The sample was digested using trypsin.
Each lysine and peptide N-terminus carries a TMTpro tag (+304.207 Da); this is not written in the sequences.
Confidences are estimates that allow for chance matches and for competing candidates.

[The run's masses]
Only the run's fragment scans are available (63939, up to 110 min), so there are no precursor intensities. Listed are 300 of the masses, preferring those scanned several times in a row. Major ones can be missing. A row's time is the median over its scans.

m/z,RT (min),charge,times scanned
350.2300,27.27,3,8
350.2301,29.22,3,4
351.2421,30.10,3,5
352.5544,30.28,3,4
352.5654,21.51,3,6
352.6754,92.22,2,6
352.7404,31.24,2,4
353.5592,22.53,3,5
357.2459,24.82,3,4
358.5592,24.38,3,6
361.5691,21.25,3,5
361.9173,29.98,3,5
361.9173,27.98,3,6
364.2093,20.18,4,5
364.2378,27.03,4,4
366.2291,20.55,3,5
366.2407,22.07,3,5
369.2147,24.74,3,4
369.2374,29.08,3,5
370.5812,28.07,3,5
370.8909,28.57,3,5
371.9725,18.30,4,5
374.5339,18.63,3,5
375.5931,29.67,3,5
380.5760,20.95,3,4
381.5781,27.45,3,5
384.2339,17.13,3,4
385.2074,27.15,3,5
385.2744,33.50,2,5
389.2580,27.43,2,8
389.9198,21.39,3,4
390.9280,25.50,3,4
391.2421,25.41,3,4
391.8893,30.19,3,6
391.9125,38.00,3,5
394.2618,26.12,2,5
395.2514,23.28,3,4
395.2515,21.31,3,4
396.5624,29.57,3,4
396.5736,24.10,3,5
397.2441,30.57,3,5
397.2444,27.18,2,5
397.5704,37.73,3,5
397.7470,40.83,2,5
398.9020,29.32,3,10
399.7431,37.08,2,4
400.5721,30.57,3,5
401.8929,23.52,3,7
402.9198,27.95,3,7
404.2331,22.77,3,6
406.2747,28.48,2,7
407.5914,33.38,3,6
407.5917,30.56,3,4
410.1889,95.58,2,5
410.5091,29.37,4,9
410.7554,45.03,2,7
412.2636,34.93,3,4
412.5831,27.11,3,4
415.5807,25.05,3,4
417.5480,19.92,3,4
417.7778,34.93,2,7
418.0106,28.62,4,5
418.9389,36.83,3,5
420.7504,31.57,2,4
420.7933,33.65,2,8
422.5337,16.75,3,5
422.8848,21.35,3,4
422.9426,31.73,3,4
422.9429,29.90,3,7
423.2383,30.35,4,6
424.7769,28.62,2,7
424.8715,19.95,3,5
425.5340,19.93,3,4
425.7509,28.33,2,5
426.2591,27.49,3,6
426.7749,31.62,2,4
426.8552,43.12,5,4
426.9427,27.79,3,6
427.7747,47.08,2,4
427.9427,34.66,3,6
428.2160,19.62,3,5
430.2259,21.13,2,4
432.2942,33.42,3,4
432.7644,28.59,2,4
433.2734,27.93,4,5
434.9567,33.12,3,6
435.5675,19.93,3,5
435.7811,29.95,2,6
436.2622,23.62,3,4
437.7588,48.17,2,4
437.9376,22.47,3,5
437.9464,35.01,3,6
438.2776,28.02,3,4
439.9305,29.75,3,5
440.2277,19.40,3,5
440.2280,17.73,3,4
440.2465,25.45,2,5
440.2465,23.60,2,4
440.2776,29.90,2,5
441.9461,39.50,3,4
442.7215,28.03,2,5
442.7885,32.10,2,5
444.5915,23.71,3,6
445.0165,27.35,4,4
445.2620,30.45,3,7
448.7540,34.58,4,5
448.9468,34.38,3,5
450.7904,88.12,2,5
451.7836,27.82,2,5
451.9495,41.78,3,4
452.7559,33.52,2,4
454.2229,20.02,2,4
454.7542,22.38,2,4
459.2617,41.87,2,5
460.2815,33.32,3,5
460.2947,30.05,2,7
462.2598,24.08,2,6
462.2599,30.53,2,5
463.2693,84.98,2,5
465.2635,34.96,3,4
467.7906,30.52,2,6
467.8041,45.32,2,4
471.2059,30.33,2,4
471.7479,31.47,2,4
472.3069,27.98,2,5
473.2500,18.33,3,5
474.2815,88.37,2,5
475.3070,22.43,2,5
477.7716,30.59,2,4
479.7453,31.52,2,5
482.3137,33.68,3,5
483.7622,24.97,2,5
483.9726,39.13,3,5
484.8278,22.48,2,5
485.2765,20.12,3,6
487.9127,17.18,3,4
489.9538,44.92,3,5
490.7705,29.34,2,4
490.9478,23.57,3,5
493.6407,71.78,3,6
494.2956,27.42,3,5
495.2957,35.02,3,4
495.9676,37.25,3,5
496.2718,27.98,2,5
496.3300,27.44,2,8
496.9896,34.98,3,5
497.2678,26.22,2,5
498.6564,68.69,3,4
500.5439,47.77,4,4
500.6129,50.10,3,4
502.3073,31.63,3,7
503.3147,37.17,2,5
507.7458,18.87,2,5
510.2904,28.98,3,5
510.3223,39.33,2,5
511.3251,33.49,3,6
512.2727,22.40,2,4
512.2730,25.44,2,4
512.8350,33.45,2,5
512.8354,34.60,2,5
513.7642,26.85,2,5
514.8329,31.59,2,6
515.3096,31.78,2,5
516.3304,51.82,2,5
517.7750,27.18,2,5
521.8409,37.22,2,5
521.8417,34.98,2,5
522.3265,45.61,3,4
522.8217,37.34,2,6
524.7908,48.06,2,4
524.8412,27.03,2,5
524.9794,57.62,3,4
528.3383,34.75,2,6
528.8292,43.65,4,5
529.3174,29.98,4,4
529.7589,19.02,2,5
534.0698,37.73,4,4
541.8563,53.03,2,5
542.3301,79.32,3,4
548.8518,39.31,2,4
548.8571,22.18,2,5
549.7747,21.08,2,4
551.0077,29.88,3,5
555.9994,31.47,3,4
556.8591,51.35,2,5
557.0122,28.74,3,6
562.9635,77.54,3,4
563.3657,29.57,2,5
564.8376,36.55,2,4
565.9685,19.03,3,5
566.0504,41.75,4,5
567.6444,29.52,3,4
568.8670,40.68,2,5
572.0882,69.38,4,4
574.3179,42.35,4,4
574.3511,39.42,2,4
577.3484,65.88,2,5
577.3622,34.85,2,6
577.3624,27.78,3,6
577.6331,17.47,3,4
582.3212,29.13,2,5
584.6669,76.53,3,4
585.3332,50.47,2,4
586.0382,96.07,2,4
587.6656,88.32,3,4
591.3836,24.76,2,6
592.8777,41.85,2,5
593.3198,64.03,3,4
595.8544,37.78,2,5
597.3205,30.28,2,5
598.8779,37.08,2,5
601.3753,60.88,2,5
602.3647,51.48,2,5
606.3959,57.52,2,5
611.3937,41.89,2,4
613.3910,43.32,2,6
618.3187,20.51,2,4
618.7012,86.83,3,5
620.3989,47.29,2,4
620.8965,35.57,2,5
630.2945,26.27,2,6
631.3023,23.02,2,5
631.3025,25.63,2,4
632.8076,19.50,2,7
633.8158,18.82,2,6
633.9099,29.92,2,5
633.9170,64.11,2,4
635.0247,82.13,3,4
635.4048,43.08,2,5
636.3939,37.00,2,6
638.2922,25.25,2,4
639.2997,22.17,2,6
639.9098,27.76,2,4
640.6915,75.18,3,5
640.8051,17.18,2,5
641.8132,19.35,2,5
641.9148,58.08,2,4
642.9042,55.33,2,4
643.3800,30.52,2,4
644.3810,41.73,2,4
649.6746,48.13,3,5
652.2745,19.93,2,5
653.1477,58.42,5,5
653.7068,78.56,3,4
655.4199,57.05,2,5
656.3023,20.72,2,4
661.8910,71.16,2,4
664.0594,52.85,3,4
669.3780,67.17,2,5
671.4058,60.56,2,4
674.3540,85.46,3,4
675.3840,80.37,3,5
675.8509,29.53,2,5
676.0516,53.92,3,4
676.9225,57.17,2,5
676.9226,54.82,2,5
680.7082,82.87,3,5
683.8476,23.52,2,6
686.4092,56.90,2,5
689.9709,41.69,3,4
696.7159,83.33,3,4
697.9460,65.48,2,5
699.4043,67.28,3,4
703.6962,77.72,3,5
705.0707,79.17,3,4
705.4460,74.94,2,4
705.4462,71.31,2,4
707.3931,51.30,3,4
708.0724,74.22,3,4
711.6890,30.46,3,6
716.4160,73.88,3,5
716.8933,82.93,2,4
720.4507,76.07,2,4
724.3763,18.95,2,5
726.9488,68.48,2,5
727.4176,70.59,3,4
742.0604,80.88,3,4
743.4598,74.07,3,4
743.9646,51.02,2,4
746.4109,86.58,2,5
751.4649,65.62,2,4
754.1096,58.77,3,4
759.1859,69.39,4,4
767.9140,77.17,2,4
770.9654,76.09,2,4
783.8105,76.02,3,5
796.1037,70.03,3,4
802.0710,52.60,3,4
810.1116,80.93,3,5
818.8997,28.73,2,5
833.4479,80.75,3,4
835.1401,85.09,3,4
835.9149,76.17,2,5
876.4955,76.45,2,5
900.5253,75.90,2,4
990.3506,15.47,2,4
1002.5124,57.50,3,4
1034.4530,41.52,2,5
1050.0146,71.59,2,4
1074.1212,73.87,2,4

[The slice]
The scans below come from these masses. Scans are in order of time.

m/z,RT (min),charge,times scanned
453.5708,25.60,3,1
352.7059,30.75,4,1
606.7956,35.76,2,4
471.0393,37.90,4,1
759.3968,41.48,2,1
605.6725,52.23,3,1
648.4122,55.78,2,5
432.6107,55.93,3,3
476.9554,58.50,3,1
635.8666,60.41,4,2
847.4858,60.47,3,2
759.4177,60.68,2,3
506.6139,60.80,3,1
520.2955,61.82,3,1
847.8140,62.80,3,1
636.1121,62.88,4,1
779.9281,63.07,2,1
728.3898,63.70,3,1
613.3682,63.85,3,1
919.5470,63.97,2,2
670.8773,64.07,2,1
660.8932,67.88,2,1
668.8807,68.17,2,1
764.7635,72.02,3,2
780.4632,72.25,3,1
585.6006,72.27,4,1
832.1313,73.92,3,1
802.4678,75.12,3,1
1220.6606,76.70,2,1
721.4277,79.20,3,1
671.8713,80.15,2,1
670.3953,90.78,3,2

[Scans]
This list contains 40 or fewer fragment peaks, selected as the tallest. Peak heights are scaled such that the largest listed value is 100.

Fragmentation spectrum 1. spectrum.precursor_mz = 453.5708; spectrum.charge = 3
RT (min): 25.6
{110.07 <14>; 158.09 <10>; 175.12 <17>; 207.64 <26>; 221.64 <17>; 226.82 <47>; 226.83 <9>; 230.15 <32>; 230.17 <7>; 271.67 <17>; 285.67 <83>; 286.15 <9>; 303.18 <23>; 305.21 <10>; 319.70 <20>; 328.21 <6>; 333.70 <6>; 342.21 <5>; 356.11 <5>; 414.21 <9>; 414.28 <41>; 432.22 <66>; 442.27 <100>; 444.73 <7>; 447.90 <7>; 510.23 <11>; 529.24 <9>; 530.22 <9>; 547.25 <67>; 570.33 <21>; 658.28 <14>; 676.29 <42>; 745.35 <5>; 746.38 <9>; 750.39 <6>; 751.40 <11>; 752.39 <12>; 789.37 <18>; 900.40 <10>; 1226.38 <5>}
What each peak is:
- 175.12: y1
- 303.18: y3
- 432.22: y4
- 547.25: y5
- 676.29: y6
- 789.37: y7
- 442.27: b1
- 221.64: b1++
- 570.33: b2
- 285.67: b2++
- 342.21: b3++
- 158.09: y1-NH3
- 286.15: y3-NH3
- 414.21: y4-H2O
- 529.24: y5-H2O
- 530.22: y5-NH3
- 658.28: y6-H2O
- 900.40: y8-NH3
- 333.70: b3-NH3++
- 414.28: a1
- 447.90: p-NH3+++
- 110.07: Imm-H
- 305.21: tag ion
Proposed peptide: HQLEN[+0.9840]EAGR [99%]

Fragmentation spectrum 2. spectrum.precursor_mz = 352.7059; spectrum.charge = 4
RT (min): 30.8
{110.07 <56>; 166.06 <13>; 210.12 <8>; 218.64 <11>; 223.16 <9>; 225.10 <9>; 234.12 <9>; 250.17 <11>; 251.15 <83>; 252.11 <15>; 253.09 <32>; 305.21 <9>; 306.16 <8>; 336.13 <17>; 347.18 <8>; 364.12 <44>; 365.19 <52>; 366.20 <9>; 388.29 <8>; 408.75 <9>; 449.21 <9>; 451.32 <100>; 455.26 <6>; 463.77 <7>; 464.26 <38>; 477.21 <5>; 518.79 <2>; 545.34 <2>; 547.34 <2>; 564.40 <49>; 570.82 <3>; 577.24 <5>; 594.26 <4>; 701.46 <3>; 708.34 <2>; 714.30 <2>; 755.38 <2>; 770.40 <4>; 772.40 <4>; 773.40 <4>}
What each peak is: no ion series assigned
Proposed peptide: no peptide assigned

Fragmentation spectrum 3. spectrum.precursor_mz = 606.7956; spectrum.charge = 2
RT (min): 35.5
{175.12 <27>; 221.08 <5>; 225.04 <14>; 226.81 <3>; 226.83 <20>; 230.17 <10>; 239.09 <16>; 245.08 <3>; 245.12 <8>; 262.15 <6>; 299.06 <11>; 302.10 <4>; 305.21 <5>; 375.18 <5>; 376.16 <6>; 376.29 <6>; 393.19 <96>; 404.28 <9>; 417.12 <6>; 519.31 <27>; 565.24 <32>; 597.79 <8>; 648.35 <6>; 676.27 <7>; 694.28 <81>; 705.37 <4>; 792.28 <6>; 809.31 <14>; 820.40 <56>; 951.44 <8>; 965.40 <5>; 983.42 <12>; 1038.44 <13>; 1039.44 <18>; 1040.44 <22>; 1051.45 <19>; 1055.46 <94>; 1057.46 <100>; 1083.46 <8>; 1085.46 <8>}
What each peak is:
- 175.12: y1
- 262.15: y2
- 393.19: y3
- 565.24: y5
- 694.28: y6
- 809.31: y7
- 404.28: b1
- 519.31: b2
- 648.35: b3
- 705.37: b4
- 820.40: b5
- 951.44: b6
- 245.12: y2-NH3
- 375.18: y3-H2O
- 376.16: y3-NH3
- 676.27: y6-H2O
- 792.28: y7-NH3
- 376.29: a1
- 597.79: p-H2O++
- 245.08: int(DE)
- 302.10: int(DEG)
- 417.12: int(DEGD)
- 305.21: tag ion
Proposed peptide: VDEGDMSR [99%]

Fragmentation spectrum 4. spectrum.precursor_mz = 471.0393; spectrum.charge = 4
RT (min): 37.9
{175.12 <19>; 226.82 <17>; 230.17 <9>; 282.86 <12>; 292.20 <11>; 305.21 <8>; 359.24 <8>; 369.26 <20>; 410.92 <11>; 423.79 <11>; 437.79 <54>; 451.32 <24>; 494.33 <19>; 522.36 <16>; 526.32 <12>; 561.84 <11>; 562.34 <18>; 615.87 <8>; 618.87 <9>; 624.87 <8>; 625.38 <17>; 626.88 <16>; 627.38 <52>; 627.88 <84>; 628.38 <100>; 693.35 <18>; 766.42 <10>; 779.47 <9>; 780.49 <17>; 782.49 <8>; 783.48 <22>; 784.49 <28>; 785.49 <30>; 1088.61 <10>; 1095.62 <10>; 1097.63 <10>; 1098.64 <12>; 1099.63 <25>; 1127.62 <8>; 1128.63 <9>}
What each peak is:
- 451.32: y1
- 522.36: y2
- 766.42: y4
- 369.26: b1++
- 437.79: b2++
- 292.20: b2+++
- 494.33: b3++
- 615.87: b5++
- 410.92: b5+++
- 305.21: tag ion
Proposed peptide: KHLQDEAK [99%]

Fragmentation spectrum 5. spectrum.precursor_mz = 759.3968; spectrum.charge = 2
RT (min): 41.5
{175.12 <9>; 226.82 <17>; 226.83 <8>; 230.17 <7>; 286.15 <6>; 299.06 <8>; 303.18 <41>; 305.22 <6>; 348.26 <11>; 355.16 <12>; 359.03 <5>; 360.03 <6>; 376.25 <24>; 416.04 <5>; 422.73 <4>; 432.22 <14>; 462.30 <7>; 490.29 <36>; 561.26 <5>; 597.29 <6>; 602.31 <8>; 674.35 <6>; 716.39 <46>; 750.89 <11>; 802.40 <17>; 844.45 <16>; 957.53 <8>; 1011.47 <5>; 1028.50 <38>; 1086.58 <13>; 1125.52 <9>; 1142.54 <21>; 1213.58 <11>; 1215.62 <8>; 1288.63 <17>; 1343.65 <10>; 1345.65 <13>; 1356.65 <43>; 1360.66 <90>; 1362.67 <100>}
What each peak is:
- 175.12: y1
- 303.18: y2
- 432.22: y3
- 561.26: y4
- 674.35: y5
- 802.40: y6
- 1028.50: y8
- 1142.54: y9
- 376.25: b1
- 490.29: b2
- 716.39: b4
- 844.45: b5
- 957.53: b6
- 1086.58: b7
- 1215.62: b8
- 286.15: y2-NH3
- 1011.47: y8-NH3
- 1125.52: y9-NH3
- 348.26: a1
- 462.30: a2
- 750.89: p-NH3++
- 355.16: int(PEQ)
- 597.29: int(PEQLE)
- 305.22: tag ion
Proposed peptide: ANPEQLEEQR [99%]

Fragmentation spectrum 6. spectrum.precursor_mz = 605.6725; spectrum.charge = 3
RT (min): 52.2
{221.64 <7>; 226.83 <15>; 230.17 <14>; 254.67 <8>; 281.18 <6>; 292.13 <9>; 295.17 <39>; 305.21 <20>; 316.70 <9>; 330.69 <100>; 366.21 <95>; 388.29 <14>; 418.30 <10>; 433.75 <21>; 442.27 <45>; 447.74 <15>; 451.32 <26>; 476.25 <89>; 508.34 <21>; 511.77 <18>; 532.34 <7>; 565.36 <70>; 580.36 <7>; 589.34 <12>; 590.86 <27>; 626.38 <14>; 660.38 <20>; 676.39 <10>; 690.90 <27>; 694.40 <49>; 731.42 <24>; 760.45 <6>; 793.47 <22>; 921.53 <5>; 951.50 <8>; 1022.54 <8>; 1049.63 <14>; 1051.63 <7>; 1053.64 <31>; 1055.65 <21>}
What each peak is:
- 451.32: y1
- 508.34: y2
- 254.67: y2++
- 565.36: y3
- 694.40: y4
- 793.47: y5
- 921.53: y7
- 442.27: b1
- 221.64: b1++
- 589.34: b2
- 295.17: b2++
- 660.38: b3
- 330.69: b3++
- 731.42: b4
- 366.21: b4++
- 447.74: b5++
- 951.50: b6
- 476.25: b6++
- 1022.54: b7
- 511.77: b7++
- 676.39: y4-H2O
- 292.13: int(AYG)
- 305.21: tag ion
Proposed peptide: HFAAYGAVEGGK [99%]

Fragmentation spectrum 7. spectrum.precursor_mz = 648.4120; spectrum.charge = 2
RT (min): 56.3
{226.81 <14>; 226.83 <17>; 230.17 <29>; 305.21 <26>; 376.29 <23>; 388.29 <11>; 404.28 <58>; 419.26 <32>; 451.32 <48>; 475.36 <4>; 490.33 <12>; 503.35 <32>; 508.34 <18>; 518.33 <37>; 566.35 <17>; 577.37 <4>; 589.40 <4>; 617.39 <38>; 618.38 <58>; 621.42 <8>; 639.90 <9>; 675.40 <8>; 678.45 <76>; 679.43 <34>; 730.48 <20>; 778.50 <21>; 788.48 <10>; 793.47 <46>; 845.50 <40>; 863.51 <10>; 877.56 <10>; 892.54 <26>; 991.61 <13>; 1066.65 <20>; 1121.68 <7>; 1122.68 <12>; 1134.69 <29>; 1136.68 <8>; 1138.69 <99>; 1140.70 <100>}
What each peak is:
- 451.32: y1
- 508.34: y2
- 621.42: y3
- 678.45: y4
- 793.47: y5
- 892.54: y6
- 404.28: b1
- 503.35: b2
- 618.38: b3
- 675.40: b4
- 788.48: b5
- 845.50: b6
- 490.33: y2-H2O
- 376.29: a1
- 475.36: a2
- 639.90: p-NH3++
- 305.21: tag ion
Proposed peptide: VVN[+0.9840]GLGK [98%]

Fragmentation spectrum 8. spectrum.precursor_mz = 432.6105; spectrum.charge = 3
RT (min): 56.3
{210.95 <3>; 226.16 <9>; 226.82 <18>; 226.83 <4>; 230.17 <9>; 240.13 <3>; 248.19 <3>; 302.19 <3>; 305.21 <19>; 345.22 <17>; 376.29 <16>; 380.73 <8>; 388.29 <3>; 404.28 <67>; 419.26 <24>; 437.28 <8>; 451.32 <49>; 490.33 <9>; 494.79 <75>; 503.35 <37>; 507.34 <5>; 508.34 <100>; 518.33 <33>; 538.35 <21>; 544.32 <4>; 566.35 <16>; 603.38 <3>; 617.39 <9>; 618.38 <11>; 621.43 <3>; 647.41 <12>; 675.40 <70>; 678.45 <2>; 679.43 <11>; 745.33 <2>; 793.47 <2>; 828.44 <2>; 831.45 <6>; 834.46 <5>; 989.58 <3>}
Same neutral mass as scan 7, in a different charge state and at about the same time. Shared peaks include scan 7's b2, b3, b4, y1, y2, y3, y4 and y5.
What each peak is:
- 451.32: y1
- 226.16: y1++
- 508.34: y2
- 621.43: y3
- 678.45: y4
- 793.47: y5
- 404.28: b1
- 503.35: b2
- 618.38: b3
- 675.40: b4
- 490.33: y2-H2O
- 376.29: a1
- 647.41: a4
- 305.21: tag ion
Proposed peptide: VVN[+0.9840]GLGK [95%]

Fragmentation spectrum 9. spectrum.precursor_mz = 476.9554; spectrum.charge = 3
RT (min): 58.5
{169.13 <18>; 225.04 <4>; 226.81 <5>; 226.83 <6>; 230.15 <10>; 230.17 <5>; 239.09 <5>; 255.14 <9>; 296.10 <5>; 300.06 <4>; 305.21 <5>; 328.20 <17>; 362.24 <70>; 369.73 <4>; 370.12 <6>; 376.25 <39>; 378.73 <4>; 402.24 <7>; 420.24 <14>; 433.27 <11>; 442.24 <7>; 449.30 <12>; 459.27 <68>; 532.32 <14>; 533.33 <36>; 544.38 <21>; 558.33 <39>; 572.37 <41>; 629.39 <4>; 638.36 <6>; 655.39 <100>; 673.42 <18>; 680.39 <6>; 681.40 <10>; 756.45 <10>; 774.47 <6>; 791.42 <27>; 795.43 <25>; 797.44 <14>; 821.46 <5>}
What each peak is:
- 402.24: y4
- 459.27: y5
- 558.33: y6
- 655.39: y7
- 328.20: y7++
- 362.24: b1
- 572.37: b3
- 673.42: b4
- 774.47: b5
- 442.24: y5-NH3
- 638.36: y7-NH3
- 420.24: y9-H2O++
- 544.38: a3
- 305.21: tag ion
Proposed peptide: GPLTTPVGGGIR [99%]

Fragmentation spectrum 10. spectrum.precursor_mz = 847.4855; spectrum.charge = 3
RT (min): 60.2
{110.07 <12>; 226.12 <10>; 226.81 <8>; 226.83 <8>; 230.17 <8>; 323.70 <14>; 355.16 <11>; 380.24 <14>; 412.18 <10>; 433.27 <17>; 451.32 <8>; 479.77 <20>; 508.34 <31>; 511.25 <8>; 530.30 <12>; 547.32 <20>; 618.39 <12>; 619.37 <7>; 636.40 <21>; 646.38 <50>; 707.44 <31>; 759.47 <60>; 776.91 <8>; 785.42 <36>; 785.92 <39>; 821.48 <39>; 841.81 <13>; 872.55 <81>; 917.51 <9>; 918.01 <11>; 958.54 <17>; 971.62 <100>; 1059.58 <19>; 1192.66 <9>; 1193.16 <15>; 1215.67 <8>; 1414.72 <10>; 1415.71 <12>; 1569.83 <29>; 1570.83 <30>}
What each peak is:
- 451.32: y1
- 508.34: y2
- 636.40: y3
- 707.44: y4
- 821.48: y5
- 958.54: y6
- 479.77: y6++
- 1059.58: y7
- 530.30: y7++
- 1215.67: y9
- 1569.83: y12
- 785.42: y12++
- 433.27: b1
- 547.32: b2
- 646.38: b3
- 759.47: b4
- 872.55: b5
- 971.62: b6
- 917.51: b14++
- 619.37: y3-NH3
- 776.91: y12-NH3++
- 618.39: a3
- 841.81: p-NH3+++
- 226.12: int(PQ)
- 355.16: int(PQE)
- 412.18: int(PQEG)
- 511.25: int(PQEGV)
- 110.07: Imm-H
- 785.92: y12++ isotope
- 918.01: b14++ isotope
- 1570.83: y12 isotope
Proposed peptide: QNVLLVPQEGVTHNAQGK [99%]

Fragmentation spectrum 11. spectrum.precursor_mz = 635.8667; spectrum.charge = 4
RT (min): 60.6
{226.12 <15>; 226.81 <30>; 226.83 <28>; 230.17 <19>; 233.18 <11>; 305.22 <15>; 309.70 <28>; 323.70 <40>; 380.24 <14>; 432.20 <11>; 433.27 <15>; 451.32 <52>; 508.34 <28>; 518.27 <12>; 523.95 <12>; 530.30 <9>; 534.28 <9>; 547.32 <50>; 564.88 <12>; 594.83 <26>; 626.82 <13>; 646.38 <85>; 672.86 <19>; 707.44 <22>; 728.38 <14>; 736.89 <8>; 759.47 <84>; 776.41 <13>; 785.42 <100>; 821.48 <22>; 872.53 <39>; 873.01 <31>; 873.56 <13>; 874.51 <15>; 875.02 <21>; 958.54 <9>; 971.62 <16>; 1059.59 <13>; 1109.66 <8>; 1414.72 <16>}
The same neutral mass as scan 10, in a different charge state and at about the same time. The peaks in common include that scan's y1, y2, y4, y5, y6, y7, y7++ and y12++.
What each peak is:
- 451.32: y1
- 508.34: y2
- 707.44: y4
- 821.48: y5
- 958.54: y6
- 1059.59: y7
- 530.30: y7++
- 672.86: y10++
- 736.89: y11++
- 785.42: y12++
- 523.95: y12+++
- 433.27: b1
- 547.32: b2
- 646.38: b3
- 759.47: b4
- 971.62: b6
- 728.38: y11-NH3++
- 776.41: y12-H2O++
- 226.12: int(PQ)
- 305.22: tag ion
Proposed peptide: QNVLLVPQEGVTHNAQGK [99%]

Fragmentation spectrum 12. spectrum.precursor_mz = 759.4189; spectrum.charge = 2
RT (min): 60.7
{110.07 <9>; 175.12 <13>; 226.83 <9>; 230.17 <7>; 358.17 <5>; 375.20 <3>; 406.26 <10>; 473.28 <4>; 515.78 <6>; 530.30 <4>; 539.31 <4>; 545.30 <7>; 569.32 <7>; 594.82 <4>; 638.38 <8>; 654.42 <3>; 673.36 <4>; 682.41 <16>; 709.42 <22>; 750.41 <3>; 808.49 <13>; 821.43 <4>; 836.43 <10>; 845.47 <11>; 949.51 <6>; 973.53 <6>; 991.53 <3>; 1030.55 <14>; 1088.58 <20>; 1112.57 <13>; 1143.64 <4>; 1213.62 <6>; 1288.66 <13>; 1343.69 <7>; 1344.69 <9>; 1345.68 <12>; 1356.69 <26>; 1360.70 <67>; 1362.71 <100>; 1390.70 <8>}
What each peak is:
- 175.12: y1
- 375.20: y3
- 545.30: y5
- 673.36: y6
- 836.43: y7
- 949.51: y8
- 1112.57: y9
- 406.26: b1
- 569.32: b2
- 682.41: b3
- 845.47: b4
- 973.53: b5
- 1030.55: b6
- 1143.64: b7
- 358.17: y3-NH3
- 654.42: a3
- 750.41: p-H2O++
Proposed peptide: TYLYQGIAER [99%]

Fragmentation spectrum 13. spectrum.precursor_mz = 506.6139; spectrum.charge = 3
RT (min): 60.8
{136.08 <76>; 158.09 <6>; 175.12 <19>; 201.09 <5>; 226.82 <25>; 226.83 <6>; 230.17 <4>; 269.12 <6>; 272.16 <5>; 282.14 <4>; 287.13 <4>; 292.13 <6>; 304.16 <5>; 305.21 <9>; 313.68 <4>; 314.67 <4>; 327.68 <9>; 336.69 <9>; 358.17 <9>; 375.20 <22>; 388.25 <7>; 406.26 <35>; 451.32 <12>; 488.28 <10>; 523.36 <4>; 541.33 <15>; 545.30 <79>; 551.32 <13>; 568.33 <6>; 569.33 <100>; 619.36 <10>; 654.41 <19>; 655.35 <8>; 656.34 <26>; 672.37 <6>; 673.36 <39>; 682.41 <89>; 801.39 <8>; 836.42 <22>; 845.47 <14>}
The same neutral mass as scan 12, in a different charge state and at about the same time. The peaks in common include that scan's b2, b3, b4, y1, y3, y5, y6 and y7.
What each peak is:
- 175.12: y1
- 304.16: y2
- 375.20: y3
- 488.28: y4
- 545.30: y5
- 673.36: y6
- 836.42: y7
- 406.26: b1
- 569.33: b2
- 682.41: b3
- 845.47: b4
- 158.09: y1-NH3
- 287.13: y2-NH3
- 358.17: y3-NH3
- 655.35: y6-H2O
- 656.34: y6-NH3
- 551.32: b2-H2O
- 541.33: a2
- 654.41: a3
- 201.09: int(AE)
- 292.13: int(YQ)
- 136.08: Imm-Y
- 305.21: tag ion
Proposed peptide: TYLYQGIAER [99%]

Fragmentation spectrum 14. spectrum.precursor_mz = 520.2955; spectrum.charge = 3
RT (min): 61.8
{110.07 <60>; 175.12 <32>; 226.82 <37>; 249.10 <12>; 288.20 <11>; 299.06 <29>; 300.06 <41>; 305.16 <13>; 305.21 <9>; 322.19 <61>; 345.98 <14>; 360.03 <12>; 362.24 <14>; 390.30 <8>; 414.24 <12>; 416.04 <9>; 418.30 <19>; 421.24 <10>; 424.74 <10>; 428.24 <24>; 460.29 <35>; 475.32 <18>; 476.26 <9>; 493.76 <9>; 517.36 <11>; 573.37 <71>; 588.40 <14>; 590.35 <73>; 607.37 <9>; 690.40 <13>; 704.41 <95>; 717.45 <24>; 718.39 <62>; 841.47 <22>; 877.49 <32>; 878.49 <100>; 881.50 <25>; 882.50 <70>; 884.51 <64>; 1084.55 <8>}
What each peak is:
- 175.12: y1
- 288.20: y2
- 460.29: y4
- 573.37: y5
- 704.41: y6
- 841.47: y7
- 421.24: y7++
- 1084.55: y9
- 362.24: b1
- 475.32: b2
- 590.35: b3
- 428.24: b5++
- 493.76: b6++
- 476.26: y8-H2O++
- 110.07: Imm-H
- 305.21: tag ion
Proposed peptide: GIDQHMLATLR [99%]

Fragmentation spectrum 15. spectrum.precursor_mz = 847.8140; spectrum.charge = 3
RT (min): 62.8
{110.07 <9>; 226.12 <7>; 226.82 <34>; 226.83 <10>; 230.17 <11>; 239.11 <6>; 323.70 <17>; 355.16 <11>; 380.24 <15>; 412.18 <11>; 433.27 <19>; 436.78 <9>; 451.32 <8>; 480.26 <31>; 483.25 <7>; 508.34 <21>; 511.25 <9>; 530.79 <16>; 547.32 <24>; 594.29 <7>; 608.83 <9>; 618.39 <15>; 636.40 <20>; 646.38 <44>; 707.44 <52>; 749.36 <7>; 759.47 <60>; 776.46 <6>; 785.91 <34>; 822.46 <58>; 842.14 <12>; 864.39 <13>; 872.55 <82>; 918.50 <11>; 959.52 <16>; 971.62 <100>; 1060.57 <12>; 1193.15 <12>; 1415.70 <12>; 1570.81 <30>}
Compared with scan 11, the neutral mass is about 0.98 Da heavier. Shared peaks include that scan's b1, b2, b3, b4, b6, y1, y2 and y4. Shifted by that mass, divided by the ion's charge: that scan's y5 to 822.46, y6 to 959.52, y7 to 1060.57, y7++ to 530.79, y12++ to 785.91.
What each peak is:
- 451.32: y1
- 508.34: y2
- 636.40: y3
- 707.44: y4
- 822.46: y5
- 959.52: y6
- 480.26: y6++
- 1060.57: y7
- 530.79: y7++
- 608.83: y9++
- 1570.81: y12
- 785.91: y12++
- 433.27: b1
- 547.32: b2
- 646.38: b3
- 759.47: b4
- 872.55: b5
- 971.62: b6
- 618.39: a3
- 842.14: p-NH3+++
- 226.12: int(PQ)
- 239.11: int(TH)
- 355.16: int(PQE)
- 412.18: int(PQEG)
- 511.25: int(PQEGV)
- 110.07: Imm-H
Proposed peptide: QNVLLVPQEGVTHN[+0.9840]AQGK [99%]

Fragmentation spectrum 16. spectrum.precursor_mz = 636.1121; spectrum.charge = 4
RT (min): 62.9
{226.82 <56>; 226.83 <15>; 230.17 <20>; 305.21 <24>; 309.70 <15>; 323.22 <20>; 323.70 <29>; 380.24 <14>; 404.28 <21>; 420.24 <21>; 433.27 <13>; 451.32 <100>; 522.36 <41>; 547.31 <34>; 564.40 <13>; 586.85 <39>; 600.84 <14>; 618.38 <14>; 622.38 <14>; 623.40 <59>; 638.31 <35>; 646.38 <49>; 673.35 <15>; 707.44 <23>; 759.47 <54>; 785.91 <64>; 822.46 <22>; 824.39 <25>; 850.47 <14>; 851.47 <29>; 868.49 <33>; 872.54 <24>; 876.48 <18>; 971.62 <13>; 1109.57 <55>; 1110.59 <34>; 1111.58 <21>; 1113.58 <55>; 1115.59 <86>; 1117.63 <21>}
Same neutral mass as scan 15, at another charge and at about the same time. The peaks in common include that scan's b3, b4, b5, b6, y1, y4, y5 and y12++.
What each peak is:
- 451.32: y1
- 707.44: y4
- 822.46: y5
- 673.35: y10++
- 785.91: y12++
- 433.27: b1
- 547.31: b2
- 646.38: b3
- 759.47: b4
- 872.54: b5
- 971.62: b6
- 618.38: a3
- 305.21: tag ion
Proposed peptide: QNVLLVPQEGVTHN[+0.9840]AQGK [95%]

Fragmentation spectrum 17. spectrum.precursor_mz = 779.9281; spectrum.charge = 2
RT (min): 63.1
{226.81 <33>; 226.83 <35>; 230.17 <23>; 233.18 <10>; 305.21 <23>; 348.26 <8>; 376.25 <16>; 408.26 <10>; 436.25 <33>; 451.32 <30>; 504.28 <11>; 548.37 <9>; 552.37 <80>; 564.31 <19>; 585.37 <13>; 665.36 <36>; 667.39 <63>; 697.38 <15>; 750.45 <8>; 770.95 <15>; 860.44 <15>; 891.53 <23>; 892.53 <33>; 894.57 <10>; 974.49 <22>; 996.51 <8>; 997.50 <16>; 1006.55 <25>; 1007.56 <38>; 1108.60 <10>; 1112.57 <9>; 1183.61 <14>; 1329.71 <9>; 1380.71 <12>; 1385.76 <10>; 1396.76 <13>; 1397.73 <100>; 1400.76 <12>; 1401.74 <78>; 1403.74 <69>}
What each peak is:
- 585.37: y5
- 1112.57: y9
- 1183.61: y10
- 376.25: b1
- 697.38: b4
- 860.44: b5
- 974.49: b6
- 348.26: a1
- 305.21: tag ion
Proposed peptide: AASYYNPSLLR [90%]

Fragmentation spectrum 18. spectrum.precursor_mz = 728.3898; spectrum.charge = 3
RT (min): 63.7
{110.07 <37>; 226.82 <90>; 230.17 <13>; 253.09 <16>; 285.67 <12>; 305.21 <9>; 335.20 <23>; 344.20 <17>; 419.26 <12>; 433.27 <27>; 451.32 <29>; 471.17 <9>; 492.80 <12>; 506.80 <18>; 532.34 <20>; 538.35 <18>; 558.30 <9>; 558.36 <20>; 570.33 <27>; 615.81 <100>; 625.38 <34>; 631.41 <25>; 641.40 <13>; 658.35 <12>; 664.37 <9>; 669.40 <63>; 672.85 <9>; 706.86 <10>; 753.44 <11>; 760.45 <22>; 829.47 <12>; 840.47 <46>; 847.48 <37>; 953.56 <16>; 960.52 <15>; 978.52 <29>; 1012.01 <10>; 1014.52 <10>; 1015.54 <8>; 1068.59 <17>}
What each peak is:
- 451.32: y1
- 538.35: y2
- 625.38: y3
- 753.44: y4
- 840.47: y5
- 953.56: y6
- 1068.59: y7
- 419.26: b1
- 532.34: b2
- 631.41: b3
- 760.45: b4
- 847.48: b5
- 978.52: b6
- 558.30: b7++
- 615.81: b8++
- 829.47: b5-H2O
- 960.52: b6-H2O
- 706.86: b10-H2O++
- 253.09: int(HD)
- 471.17: int(SMHD)
- 110.07: Imm-H
- 305.21: tag ion
Proposed peptide: NLVESMHDISQSSK [99%]

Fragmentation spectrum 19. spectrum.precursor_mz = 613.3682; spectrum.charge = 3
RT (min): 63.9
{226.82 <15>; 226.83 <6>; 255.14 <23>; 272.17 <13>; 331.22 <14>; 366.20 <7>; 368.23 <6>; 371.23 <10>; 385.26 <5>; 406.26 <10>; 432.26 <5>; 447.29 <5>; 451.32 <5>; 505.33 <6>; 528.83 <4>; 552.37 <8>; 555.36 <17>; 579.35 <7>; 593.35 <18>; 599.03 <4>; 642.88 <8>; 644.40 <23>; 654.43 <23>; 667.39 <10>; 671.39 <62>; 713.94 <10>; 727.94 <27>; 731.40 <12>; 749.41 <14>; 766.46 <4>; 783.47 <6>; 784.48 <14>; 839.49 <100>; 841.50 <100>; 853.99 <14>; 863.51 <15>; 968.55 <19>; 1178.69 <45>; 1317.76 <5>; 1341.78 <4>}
What each peak is:
- 451.32: y1
- 552.37: y2
- 667.39: y3
- 766.46: y4
- 863.51: y5
- 432.26: y5++
- 447.29: b2
- 749.41: b5
- 731.40: b5-H2O
Proposed peptide: AASQSIIPVDTK [90%]

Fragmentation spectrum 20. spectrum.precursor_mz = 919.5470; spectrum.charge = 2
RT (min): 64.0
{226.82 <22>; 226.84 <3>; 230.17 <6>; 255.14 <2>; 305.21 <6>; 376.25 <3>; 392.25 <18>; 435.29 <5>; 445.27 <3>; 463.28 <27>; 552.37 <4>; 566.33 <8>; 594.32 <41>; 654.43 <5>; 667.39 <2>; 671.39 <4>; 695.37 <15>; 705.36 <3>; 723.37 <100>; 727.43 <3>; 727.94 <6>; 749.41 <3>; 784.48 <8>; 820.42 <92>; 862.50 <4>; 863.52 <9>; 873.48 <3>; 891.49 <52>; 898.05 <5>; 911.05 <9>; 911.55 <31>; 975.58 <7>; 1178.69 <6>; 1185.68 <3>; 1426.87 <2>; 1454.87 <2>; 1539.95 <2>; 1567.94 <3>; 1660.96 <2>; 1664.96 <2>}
The same neutral mass as scan 19, in a different charge state and at about the same time. Shared peaks include scan 19's b5, y2, y3 and y5.
What each peak is:
- 552.37: y2
- 667.39: y3
- 863.52: y5
- 376.25: b1
- 749.41: b5
- 862.50: b6
- 975.58: b7
- 305.21: tag ion
Proposed peptide: AASQSIIPVDTK [75%]; ASAQSIIPVDTK [15%]
The order of two neighbouring residues is in doubt.

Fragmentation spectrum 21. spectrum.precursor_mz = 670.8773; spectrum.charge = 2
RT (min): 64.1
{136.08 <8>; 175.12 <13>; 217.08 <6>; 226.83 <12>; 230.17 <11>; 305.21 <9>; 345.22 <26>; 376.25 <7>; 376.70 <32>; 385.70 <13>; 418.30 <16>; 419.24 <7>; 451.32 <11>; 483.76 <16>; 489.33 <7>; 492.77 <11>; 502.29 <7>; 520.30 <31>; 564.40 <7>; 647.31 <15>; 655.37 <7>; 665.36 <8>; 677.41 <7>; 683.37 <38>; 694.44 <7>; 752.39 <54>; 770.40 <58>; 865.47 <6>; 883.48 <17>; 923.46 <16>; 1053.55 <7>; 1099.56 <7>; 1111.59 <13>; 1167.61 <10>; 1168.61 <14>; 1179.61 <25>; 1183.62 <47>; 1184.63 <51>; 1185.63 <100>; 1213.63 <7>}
What each peak is:
- 175.12: y1
- 345.22: y3
- 923.46: y8
- 418.30: b1
- 489.33: b2
- 677.41: b4
- 1053.55: b7
- 647.31: y5-NH3
- 305.21: tag ion
Proposed peptide: LASTW[+3.9949]EGIR [40%]

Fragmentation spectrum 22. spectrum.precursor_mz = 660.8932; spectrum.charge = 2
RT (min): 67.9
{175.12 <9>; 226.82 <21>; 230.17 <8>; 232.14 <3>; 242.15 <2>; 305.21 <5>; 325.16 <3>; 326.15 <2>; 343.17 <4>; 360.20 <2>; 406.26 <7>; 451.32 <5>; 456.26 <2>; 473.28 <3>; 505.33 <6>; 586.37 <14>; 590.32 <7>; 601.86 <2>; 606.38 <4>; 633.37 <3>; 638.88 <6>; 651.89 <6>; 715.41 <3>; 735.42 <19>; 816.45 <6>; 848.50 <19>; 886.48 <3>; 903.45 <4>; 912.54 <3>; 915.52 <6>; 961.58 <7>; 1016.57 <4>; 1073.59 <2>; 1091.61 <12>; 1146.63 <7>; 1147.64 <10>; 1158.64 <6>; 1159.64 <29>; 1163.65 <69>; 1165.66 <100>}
What each peak is:
- 175.12: y1
- 232.14: y2
- 360.20: y3
- 473.28: y4
- 586.37: y5
- 715.41: y6
- 816.45: y7
- 915.52: y8
- 406.26: b1
- 505.33: b2
- 606.38: b3
- 735.42: b4
- 848.50: b5
- 961.58: b6
- 343.17: y3-NH3
- 456.26: y4-NH3
- 651.89: p-H2O++
- 305.21: tag ion
Proposed peptide: TVTELLQGR [99%]

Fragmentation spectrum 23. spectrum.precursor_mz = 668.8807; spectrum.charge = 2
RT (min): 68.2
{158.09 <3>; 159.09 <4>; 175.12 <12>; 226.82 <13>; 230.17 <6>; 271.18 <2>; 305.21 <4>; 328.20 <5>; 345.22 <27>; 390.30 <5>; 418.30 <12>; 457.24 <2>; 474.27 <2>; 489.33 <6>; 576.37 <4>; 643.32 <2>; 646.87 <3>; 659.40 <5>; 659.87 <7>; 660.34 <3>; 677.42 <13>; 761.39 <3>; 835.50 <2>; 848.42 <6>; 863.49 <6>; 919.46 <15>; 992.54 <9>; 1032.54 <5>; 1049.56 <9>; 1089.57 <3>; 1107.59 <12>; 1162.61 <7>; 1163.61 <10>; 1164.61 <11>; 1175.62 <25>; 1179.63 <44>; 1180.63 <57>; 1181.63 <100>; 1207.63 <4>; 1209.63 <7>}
What each peak is:
- 175.12: y1
- 345.22: y3
- 474.27: y4
- 660.34: y5
- 761.39: y6
- 848.42: y7
- 919.46: y8
- 418.30: b1
- 489.33: b2
- 576.37: b3
- 677.42: b4
- 863.49: b5
- 992.54: b6
- 1049.56: b7
- 158.09: y1-NH3
- 271.18: y2-NH3
- 328.20: y3-NH3
- 457.24: y4-NH3
- 643.32: y5-NH3
- 659.40: b4-H2O
- 390.30: a1
- 835.50: a5
- 659.87: p-H2O++
- 159.09: Imm-W
- 305.21: tag ion
Proposed peptide: LASTWEGIR [99%]

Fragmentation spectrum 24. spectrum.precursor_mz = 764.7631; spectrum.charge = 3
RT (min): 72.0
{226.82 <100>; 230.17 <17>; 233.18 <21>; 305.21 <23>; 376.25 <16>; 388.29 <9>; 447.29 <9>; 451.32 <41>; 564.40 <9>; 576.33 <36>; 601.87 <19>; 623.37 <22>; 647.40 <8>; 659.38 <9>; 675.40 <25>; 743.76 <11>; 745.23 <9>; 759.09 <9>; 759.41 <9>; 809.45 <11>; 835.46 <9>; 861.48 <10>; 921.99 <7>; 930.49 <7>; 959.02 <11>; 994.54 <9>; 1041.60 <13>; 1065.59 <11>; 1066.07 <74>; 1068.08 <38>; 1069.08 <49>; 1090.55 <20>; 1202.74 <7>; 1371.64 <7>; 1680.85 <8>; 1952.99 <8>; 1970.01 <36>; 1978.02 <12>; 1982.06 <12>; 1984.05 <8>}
What each peak is:
- 451.32: y1
- 623.37: y3
- 1202.74: y5
- 601.87: y5++
- 659.38: y6++
- 809.45: y8++
- 959.02: y11++
- 376.25: b1
- 447.29: b2
- 576.33: b3
- 675.40: b4
- 861.48: b5
- 1090.55: b7
- 835.46: b9++
- 647.40: a4
- 759.09: p-NH3+++
- 305.21: tag ion
Proposed peptide: AAEVWNDFKGDK [99%]

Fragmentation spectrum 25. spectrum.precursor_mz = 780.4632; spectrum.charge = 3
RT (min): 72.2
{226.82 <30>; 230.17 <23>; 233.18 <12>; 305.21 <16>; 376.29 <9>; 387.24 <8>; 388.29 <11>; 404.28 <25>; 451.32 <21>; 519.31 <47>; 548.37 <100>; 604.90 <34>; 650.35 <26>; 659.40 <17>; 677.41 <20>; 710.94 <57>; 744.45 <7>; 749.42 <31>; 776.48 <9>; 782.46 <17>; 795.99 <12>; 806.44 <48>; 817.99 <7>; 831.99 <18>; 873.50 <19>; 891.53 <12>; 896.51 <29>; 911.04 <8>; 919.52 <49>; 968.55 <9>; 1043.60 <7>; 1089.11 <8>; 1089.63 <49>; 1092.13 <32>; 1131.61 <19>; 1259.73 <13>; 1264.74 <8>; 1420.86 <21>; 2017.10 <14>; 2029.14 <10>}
What each peak is:
- 451.32: y1
- 548.37: y2
- 677.41: y3
- 776.48: y4
- 604.90: y5++
- 1420.86: y7
- 710.94: y7++
- 795.99: y9++
- 911.04: y11++
- 968.55: y12++
- 404.28: b1
- 519.31: b2
- 650.35: b3
- 749.42: b4
- 806.44: b5
- 919.52: b6
- 1131.61: b8
- 782.46: b9++
- 831.99: b10++
- 896.51: b11++
- 659.40: y3-H2O
- 376.29: a1
- 891.53: a6
- 744.45: int(PDKV)
- 873.50: int(PDKVE)
- 305.21: tag ion
Proposed peptide: VDMVGLPDKVEPK [99%]

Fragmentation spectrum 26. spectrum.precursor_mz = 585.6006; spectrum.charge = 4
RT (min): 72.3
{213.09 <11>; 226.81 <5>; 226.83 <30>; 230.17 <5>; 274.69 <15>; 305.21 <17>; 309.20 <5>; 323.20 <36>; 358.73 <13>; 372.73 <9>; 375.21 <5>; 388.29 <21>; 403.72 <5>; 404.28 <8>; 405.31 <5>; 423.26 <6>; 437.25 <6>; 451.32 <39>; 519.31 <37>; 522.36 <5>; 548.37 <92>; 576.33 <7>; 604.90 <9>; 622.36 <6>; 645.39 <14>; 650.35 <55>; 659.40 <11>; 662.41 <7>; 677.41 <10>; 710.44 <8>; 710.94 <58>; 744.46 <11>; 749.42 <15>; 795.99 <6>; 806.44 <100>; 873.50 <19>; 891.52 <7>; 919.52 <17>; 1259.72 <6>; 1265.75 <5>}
The same neutral mass as scan 25, in a different charge state and at about the same time. The peaks in common include scan 25's b5, b6, y1, y2, y3, y5++, y7++ and y9++.
What each peak is:
- 451.32: y1
- 548.37: y2
- 274.69: y2++
- 677.41: y3
- 604.90: y5++
- 662.41: y6++
- 710.94: y7++
- 795.99: y9++
- 404.28: b1
- 519.31: b2
- 650.35: b3
- 749.42: b4
- 806.44: b5
- 919.52: b6
- 659.40: y3-H2O
- 622.36: a3
- 891.52: a6
- 213.09: int(PD)
- 645.39: int(PDK)
- 744.46: int(PDKV)
- 873.50: int(PDKVE)
- 305.21: tag ion
Proposed peptide: VDMVGLPDKVEPK [99%]

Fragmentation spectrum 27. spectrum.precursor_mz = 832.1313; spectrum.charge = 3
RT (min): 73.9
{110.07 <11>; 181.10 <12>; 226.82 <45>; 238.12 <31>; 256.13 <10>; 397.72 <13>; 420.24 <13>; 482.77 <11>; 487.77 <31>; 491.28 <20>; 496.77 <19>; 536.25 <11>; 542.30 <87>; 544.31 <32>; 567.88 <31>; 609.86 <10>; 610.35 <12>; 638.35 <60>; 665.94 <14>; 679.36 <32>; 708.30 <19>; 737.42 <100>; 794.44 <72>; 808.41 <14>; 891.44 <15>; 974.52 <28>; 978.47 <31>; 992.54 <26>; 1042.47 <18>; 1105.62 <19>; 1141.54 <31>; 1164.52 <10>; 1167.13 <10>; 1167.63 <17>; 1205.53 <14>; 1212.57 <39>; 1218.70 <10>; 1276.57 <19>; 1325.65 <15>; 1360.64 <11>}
What each peak is:
- 536.25: y4
- 708.30: y6
- 1164.52: y10
- 1360.64: y12
- 567.88: b5++
- 665.94: b7++
Proposed peptide: IKVANPVVELDGDEMTR [90%]
Likely co-fragmented peptide: DAFVGPTLIAYSM[+15.9949]EHPGAAAR, charge 3, m/z 832.09; its peaks: b2 491.28, y6 542.30, b3 638.35, y7 679.36, b4 737.42, b5 794.44, y8 808.41, b7 992.54, y10 1042.47, b8 1105.62, y11 1205.53, b9 1218.70, y12 1276.57

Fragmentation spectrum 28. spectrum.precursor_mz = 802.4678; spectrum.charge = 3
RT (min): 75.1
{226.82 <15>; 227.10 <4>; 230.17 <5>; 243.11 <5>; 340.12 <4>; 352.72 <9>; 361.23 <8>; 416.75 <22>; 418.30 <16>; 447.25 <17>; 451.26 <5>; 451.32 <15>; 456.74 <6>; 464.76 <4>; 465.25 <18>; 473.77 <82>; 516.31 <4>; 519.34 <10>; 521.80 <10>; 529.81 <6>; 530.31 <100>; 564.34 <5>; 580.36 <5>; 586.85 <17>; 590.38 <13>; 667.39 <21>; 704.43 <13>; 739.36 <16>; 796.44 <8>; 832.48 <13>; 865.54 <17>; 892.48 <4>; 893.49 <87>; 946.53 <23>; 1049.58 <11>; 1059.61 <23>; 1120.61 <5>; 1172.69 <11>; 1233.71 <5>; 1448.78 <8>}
What each peak is:
- 451.32: y1
- 580.36: y2
- 667.39: y3
- 796.44: y4
- 893.49: y5
- 447.25: y5++
- 1049.58: y7
- 1120.61: y8
- 1233.71: y9
- 418.30: b1
- 519.34: b2
- 590.38: b3
- 704.43: b4
- 832.48: b5
- 946.53: b6
- 1059.61: b7
- 1172.69: b8
- 227.10: int(PE)
- 243.11: int(NQ)
Proposed peptide: ITANQNLIIAGVPESEK [99%]

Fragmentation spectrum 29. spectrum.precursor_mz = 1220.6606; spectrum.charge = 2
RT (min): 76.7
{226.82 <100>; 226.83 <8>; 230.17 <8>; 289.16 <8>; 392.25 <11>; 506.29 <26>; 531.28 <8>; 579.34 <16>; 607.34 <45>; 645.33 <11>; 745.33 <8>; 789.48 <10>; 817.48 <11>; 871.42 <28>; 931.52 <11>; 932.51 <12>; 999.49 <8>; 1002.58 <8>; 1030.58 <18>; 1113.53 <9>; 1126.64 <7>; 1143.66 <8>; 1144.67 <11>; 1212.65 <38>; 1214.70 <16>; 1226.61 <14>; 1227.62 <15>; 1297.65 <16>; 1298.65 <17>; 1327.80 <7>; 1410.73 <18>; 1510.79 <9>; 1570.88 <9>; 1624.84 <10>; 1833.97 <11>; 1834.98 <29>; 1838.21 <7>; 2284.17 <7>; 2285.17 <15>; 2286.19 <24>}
What each peak is:
- 289.16: y2
- 531.28: y4
- 645.33: y5
- 871.42: y7
- 999.49: y8
- 1113.53: y9
- 1226.61: y10
- 1297.65: y11
- 1410.73: y12
- 1833.97: y16
- 392.25: b1
- 506.29: b2
- 607.34: b3
- 817.48: b5
- 931.52: b6
- 1030.58: b7
- 1143.66: b8
- 1214.70: b9
- 1327.80: b10
- 1126.64: b8-NH3
- 579.34: a3
- 789.48: a5
- 932.51: b6 isotope
- 1227.62: y10 isotope
- 1298.65: y11 isotope
Proposed peptide: SNTPLNVLALNQPENIENR [99%]

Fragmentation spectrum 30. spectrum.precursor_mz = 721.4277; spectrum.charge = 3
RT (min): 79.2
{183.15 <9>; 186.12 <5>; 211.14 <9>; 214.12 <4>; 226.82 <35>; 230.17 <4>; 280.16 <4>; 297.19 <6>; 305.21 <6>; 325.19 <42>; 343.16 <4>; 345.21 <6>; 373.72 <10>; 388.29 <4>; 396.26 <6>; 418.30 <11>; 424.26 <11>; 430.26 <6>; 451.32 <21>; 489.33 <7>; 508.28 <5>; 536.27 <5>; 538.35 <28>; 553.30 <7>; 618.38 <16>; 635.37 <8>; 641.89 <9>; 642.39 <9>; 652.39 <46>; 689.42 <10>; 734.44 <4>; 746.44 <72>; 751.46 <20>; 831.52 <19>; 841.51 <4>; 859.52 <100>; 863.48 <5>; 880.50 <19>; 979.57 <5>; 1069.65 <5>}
What each peak is:
- 451.32: y1
- 538.35: y2
- 652.39: y3
- 751.46: y4
- 880.50: y5
- 979.57: y6
- 418.30: b1
- 489.33: b2
- 618.38: b3
- 689.42: b4
- 746.44: b5
- 859.52: b6
- 1069.65: b8
- 635.37: y3-NH3
- 734.44: y4-NH3
- 863.48: y5-NH3
- 841.51: b6-H2O
- 831.52: a6
- 183.15: int(LP-CO)
- 186.12: int(NV-CO)
- 211.14: int(LP)
- 214.12: int(NV)
- 325.19: int(PLN)
- 343.16: int(NVE)
- 424.26: int(PLNV)
- 553.30: int(PLNVE)
- 305.21: tag ion
Proposed peptide: LAEAGLPLNVEVNSK [99%]

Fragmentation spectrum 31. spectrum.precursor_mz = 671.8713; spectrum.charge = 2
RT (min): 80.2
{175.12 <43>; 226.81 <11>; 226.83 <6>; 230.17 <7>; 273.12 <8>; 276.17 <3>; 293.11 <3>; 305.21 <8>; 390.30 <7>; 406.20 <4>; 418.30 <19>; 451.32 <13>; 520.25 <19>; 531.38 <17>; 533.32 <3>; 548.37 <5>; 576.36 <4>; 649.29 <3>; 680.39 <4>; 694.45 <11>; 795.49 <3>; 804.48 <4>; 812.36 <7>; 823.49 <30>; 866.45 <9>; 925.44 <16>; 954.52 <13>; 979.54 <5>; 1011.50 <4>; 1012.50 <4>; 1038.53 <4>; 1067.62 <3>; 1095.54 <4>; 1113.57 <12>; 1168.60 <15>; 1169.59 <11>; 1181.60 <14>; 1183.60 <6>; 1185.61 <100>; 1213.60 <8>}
What each peak is:
- 175.12: y1
- 520.25: y4
- 649.29: y5
- 812.36: y6
- 925.44: y7
- 418.30: b1
- 531.38: b2
- 694.45: b3
- 823.49: b4
- 954.52: b5
- 273.12: y2-NH3
- 390.30: a1
- 795.49: a4
- 293.11: int(YE)
- 406.20: int(LYE)
- 305.21: tag ion
Proposed peptide: LLYEMVDR [99%]

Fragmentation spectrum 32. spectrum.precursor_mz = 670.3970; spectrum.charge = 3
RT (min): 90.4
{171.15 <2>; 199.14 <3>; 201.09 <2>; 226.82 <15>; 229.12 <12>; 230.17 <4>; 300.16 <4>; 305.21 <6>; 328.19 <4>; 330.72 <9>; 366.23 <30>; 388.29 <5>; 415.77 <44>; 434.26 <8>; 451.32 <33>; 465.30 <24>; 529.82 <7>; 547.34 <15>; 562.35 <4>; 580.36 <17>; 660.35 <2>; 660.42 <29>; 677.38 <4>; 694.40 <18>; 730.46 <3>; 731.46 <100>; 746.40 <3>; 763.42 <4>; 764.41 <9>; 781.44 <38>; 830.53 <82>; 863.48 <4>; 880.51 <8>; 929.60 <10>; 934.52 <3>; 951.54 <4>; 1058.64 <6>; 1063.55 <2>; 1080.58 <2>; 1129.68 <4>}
What each peak is:
- 451.32: y1
- 580.36: y2
- 694.40: y3
- 781.44: y4
- 880.51: y5
- 951.54: y6
- 1080.58: y7
- 434.26: b1
- 547.34: b2
- 660.42: b3
- 731.46: b4
- 830.53: b5
- 929.60: b6
- 1058.64: b7
- 1129.68: b8
- 562.35: y2-H2O
- 677.38: y3-NH3
- 763.42: y4-H2O
- 764.41: y4-NH3
- 863.48: y5-NH3
- 934.52: y6-NH3
- 1063.55: y7-NH3
- 171.15: int(VV-CO)
- 199.14: int(VV)
- 201.09: int(EA)
- 229.12: int(VE)
- 300.16: int(VEA)
- 328.19: int(VVE)
- 305.21: tag ion
Proposed peptide: EILAVVEAVSNEK [99%]

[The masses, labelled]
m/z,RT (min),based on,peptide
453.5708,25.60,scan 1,HQLEN[+0.9840]EAGR
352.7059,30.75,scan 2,no label
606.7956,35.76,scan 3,VDEGDMSR
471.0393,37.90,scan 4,KHLQDEAK
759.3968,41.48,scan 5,ANPEQLEEQR
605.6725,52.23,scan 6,HFAAYGAVEGGK
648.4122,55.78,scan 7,VVN[+0.9840]GLGK
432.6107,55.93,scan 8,VVN[+0.9840]GLGK
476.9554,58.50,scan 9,GPLTTPVGGGIR
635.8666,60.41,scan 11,QNVLLVPQEGVTHNAQGK
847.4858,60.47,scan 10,QNVLLVPQEGVTHNAQGK
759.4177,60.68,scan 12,TYLYQGIAER
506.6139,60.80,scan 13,TYLYQGIAER
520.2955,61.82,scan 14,GIDQHMLATLR
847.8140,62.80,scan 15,QNVLLVPQEGVTHN[+0.9840]AQGK
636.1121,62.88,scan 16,QNVLLVPQEGVTHN[+0.9840]AQGK
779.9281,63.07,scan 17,AASYYNPSLLR
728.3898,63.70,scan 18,NLVESMHDISQSSK
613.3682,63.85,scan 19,AASQSIIPVDTK
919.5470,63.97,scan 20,AASQSIIPVDTK (uncertain)
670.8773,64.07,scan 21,LASTW[+3.9949]EGIR (only a guess)
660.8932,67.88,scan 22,TVTELLQGR
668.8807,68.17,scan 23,LASTWEGIR
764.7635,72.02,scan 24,AAEVWNDFKGDK
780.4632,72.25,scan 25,VDMVGLPDKVEPK
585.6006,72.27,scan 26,VDMVGLPDKVEPK
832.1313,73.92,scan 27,IKVANPVVELDGDEMTR
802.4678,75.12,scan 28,ITANQNLIIAGVPESEK
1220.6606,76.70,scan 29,SNTPLNVLALNQPENIENR
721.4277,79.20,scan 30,LAEAGLPLNVEVNSK
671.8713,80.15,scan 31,LLYEMVDR
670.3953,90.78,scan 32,EILAVVEAVSNEK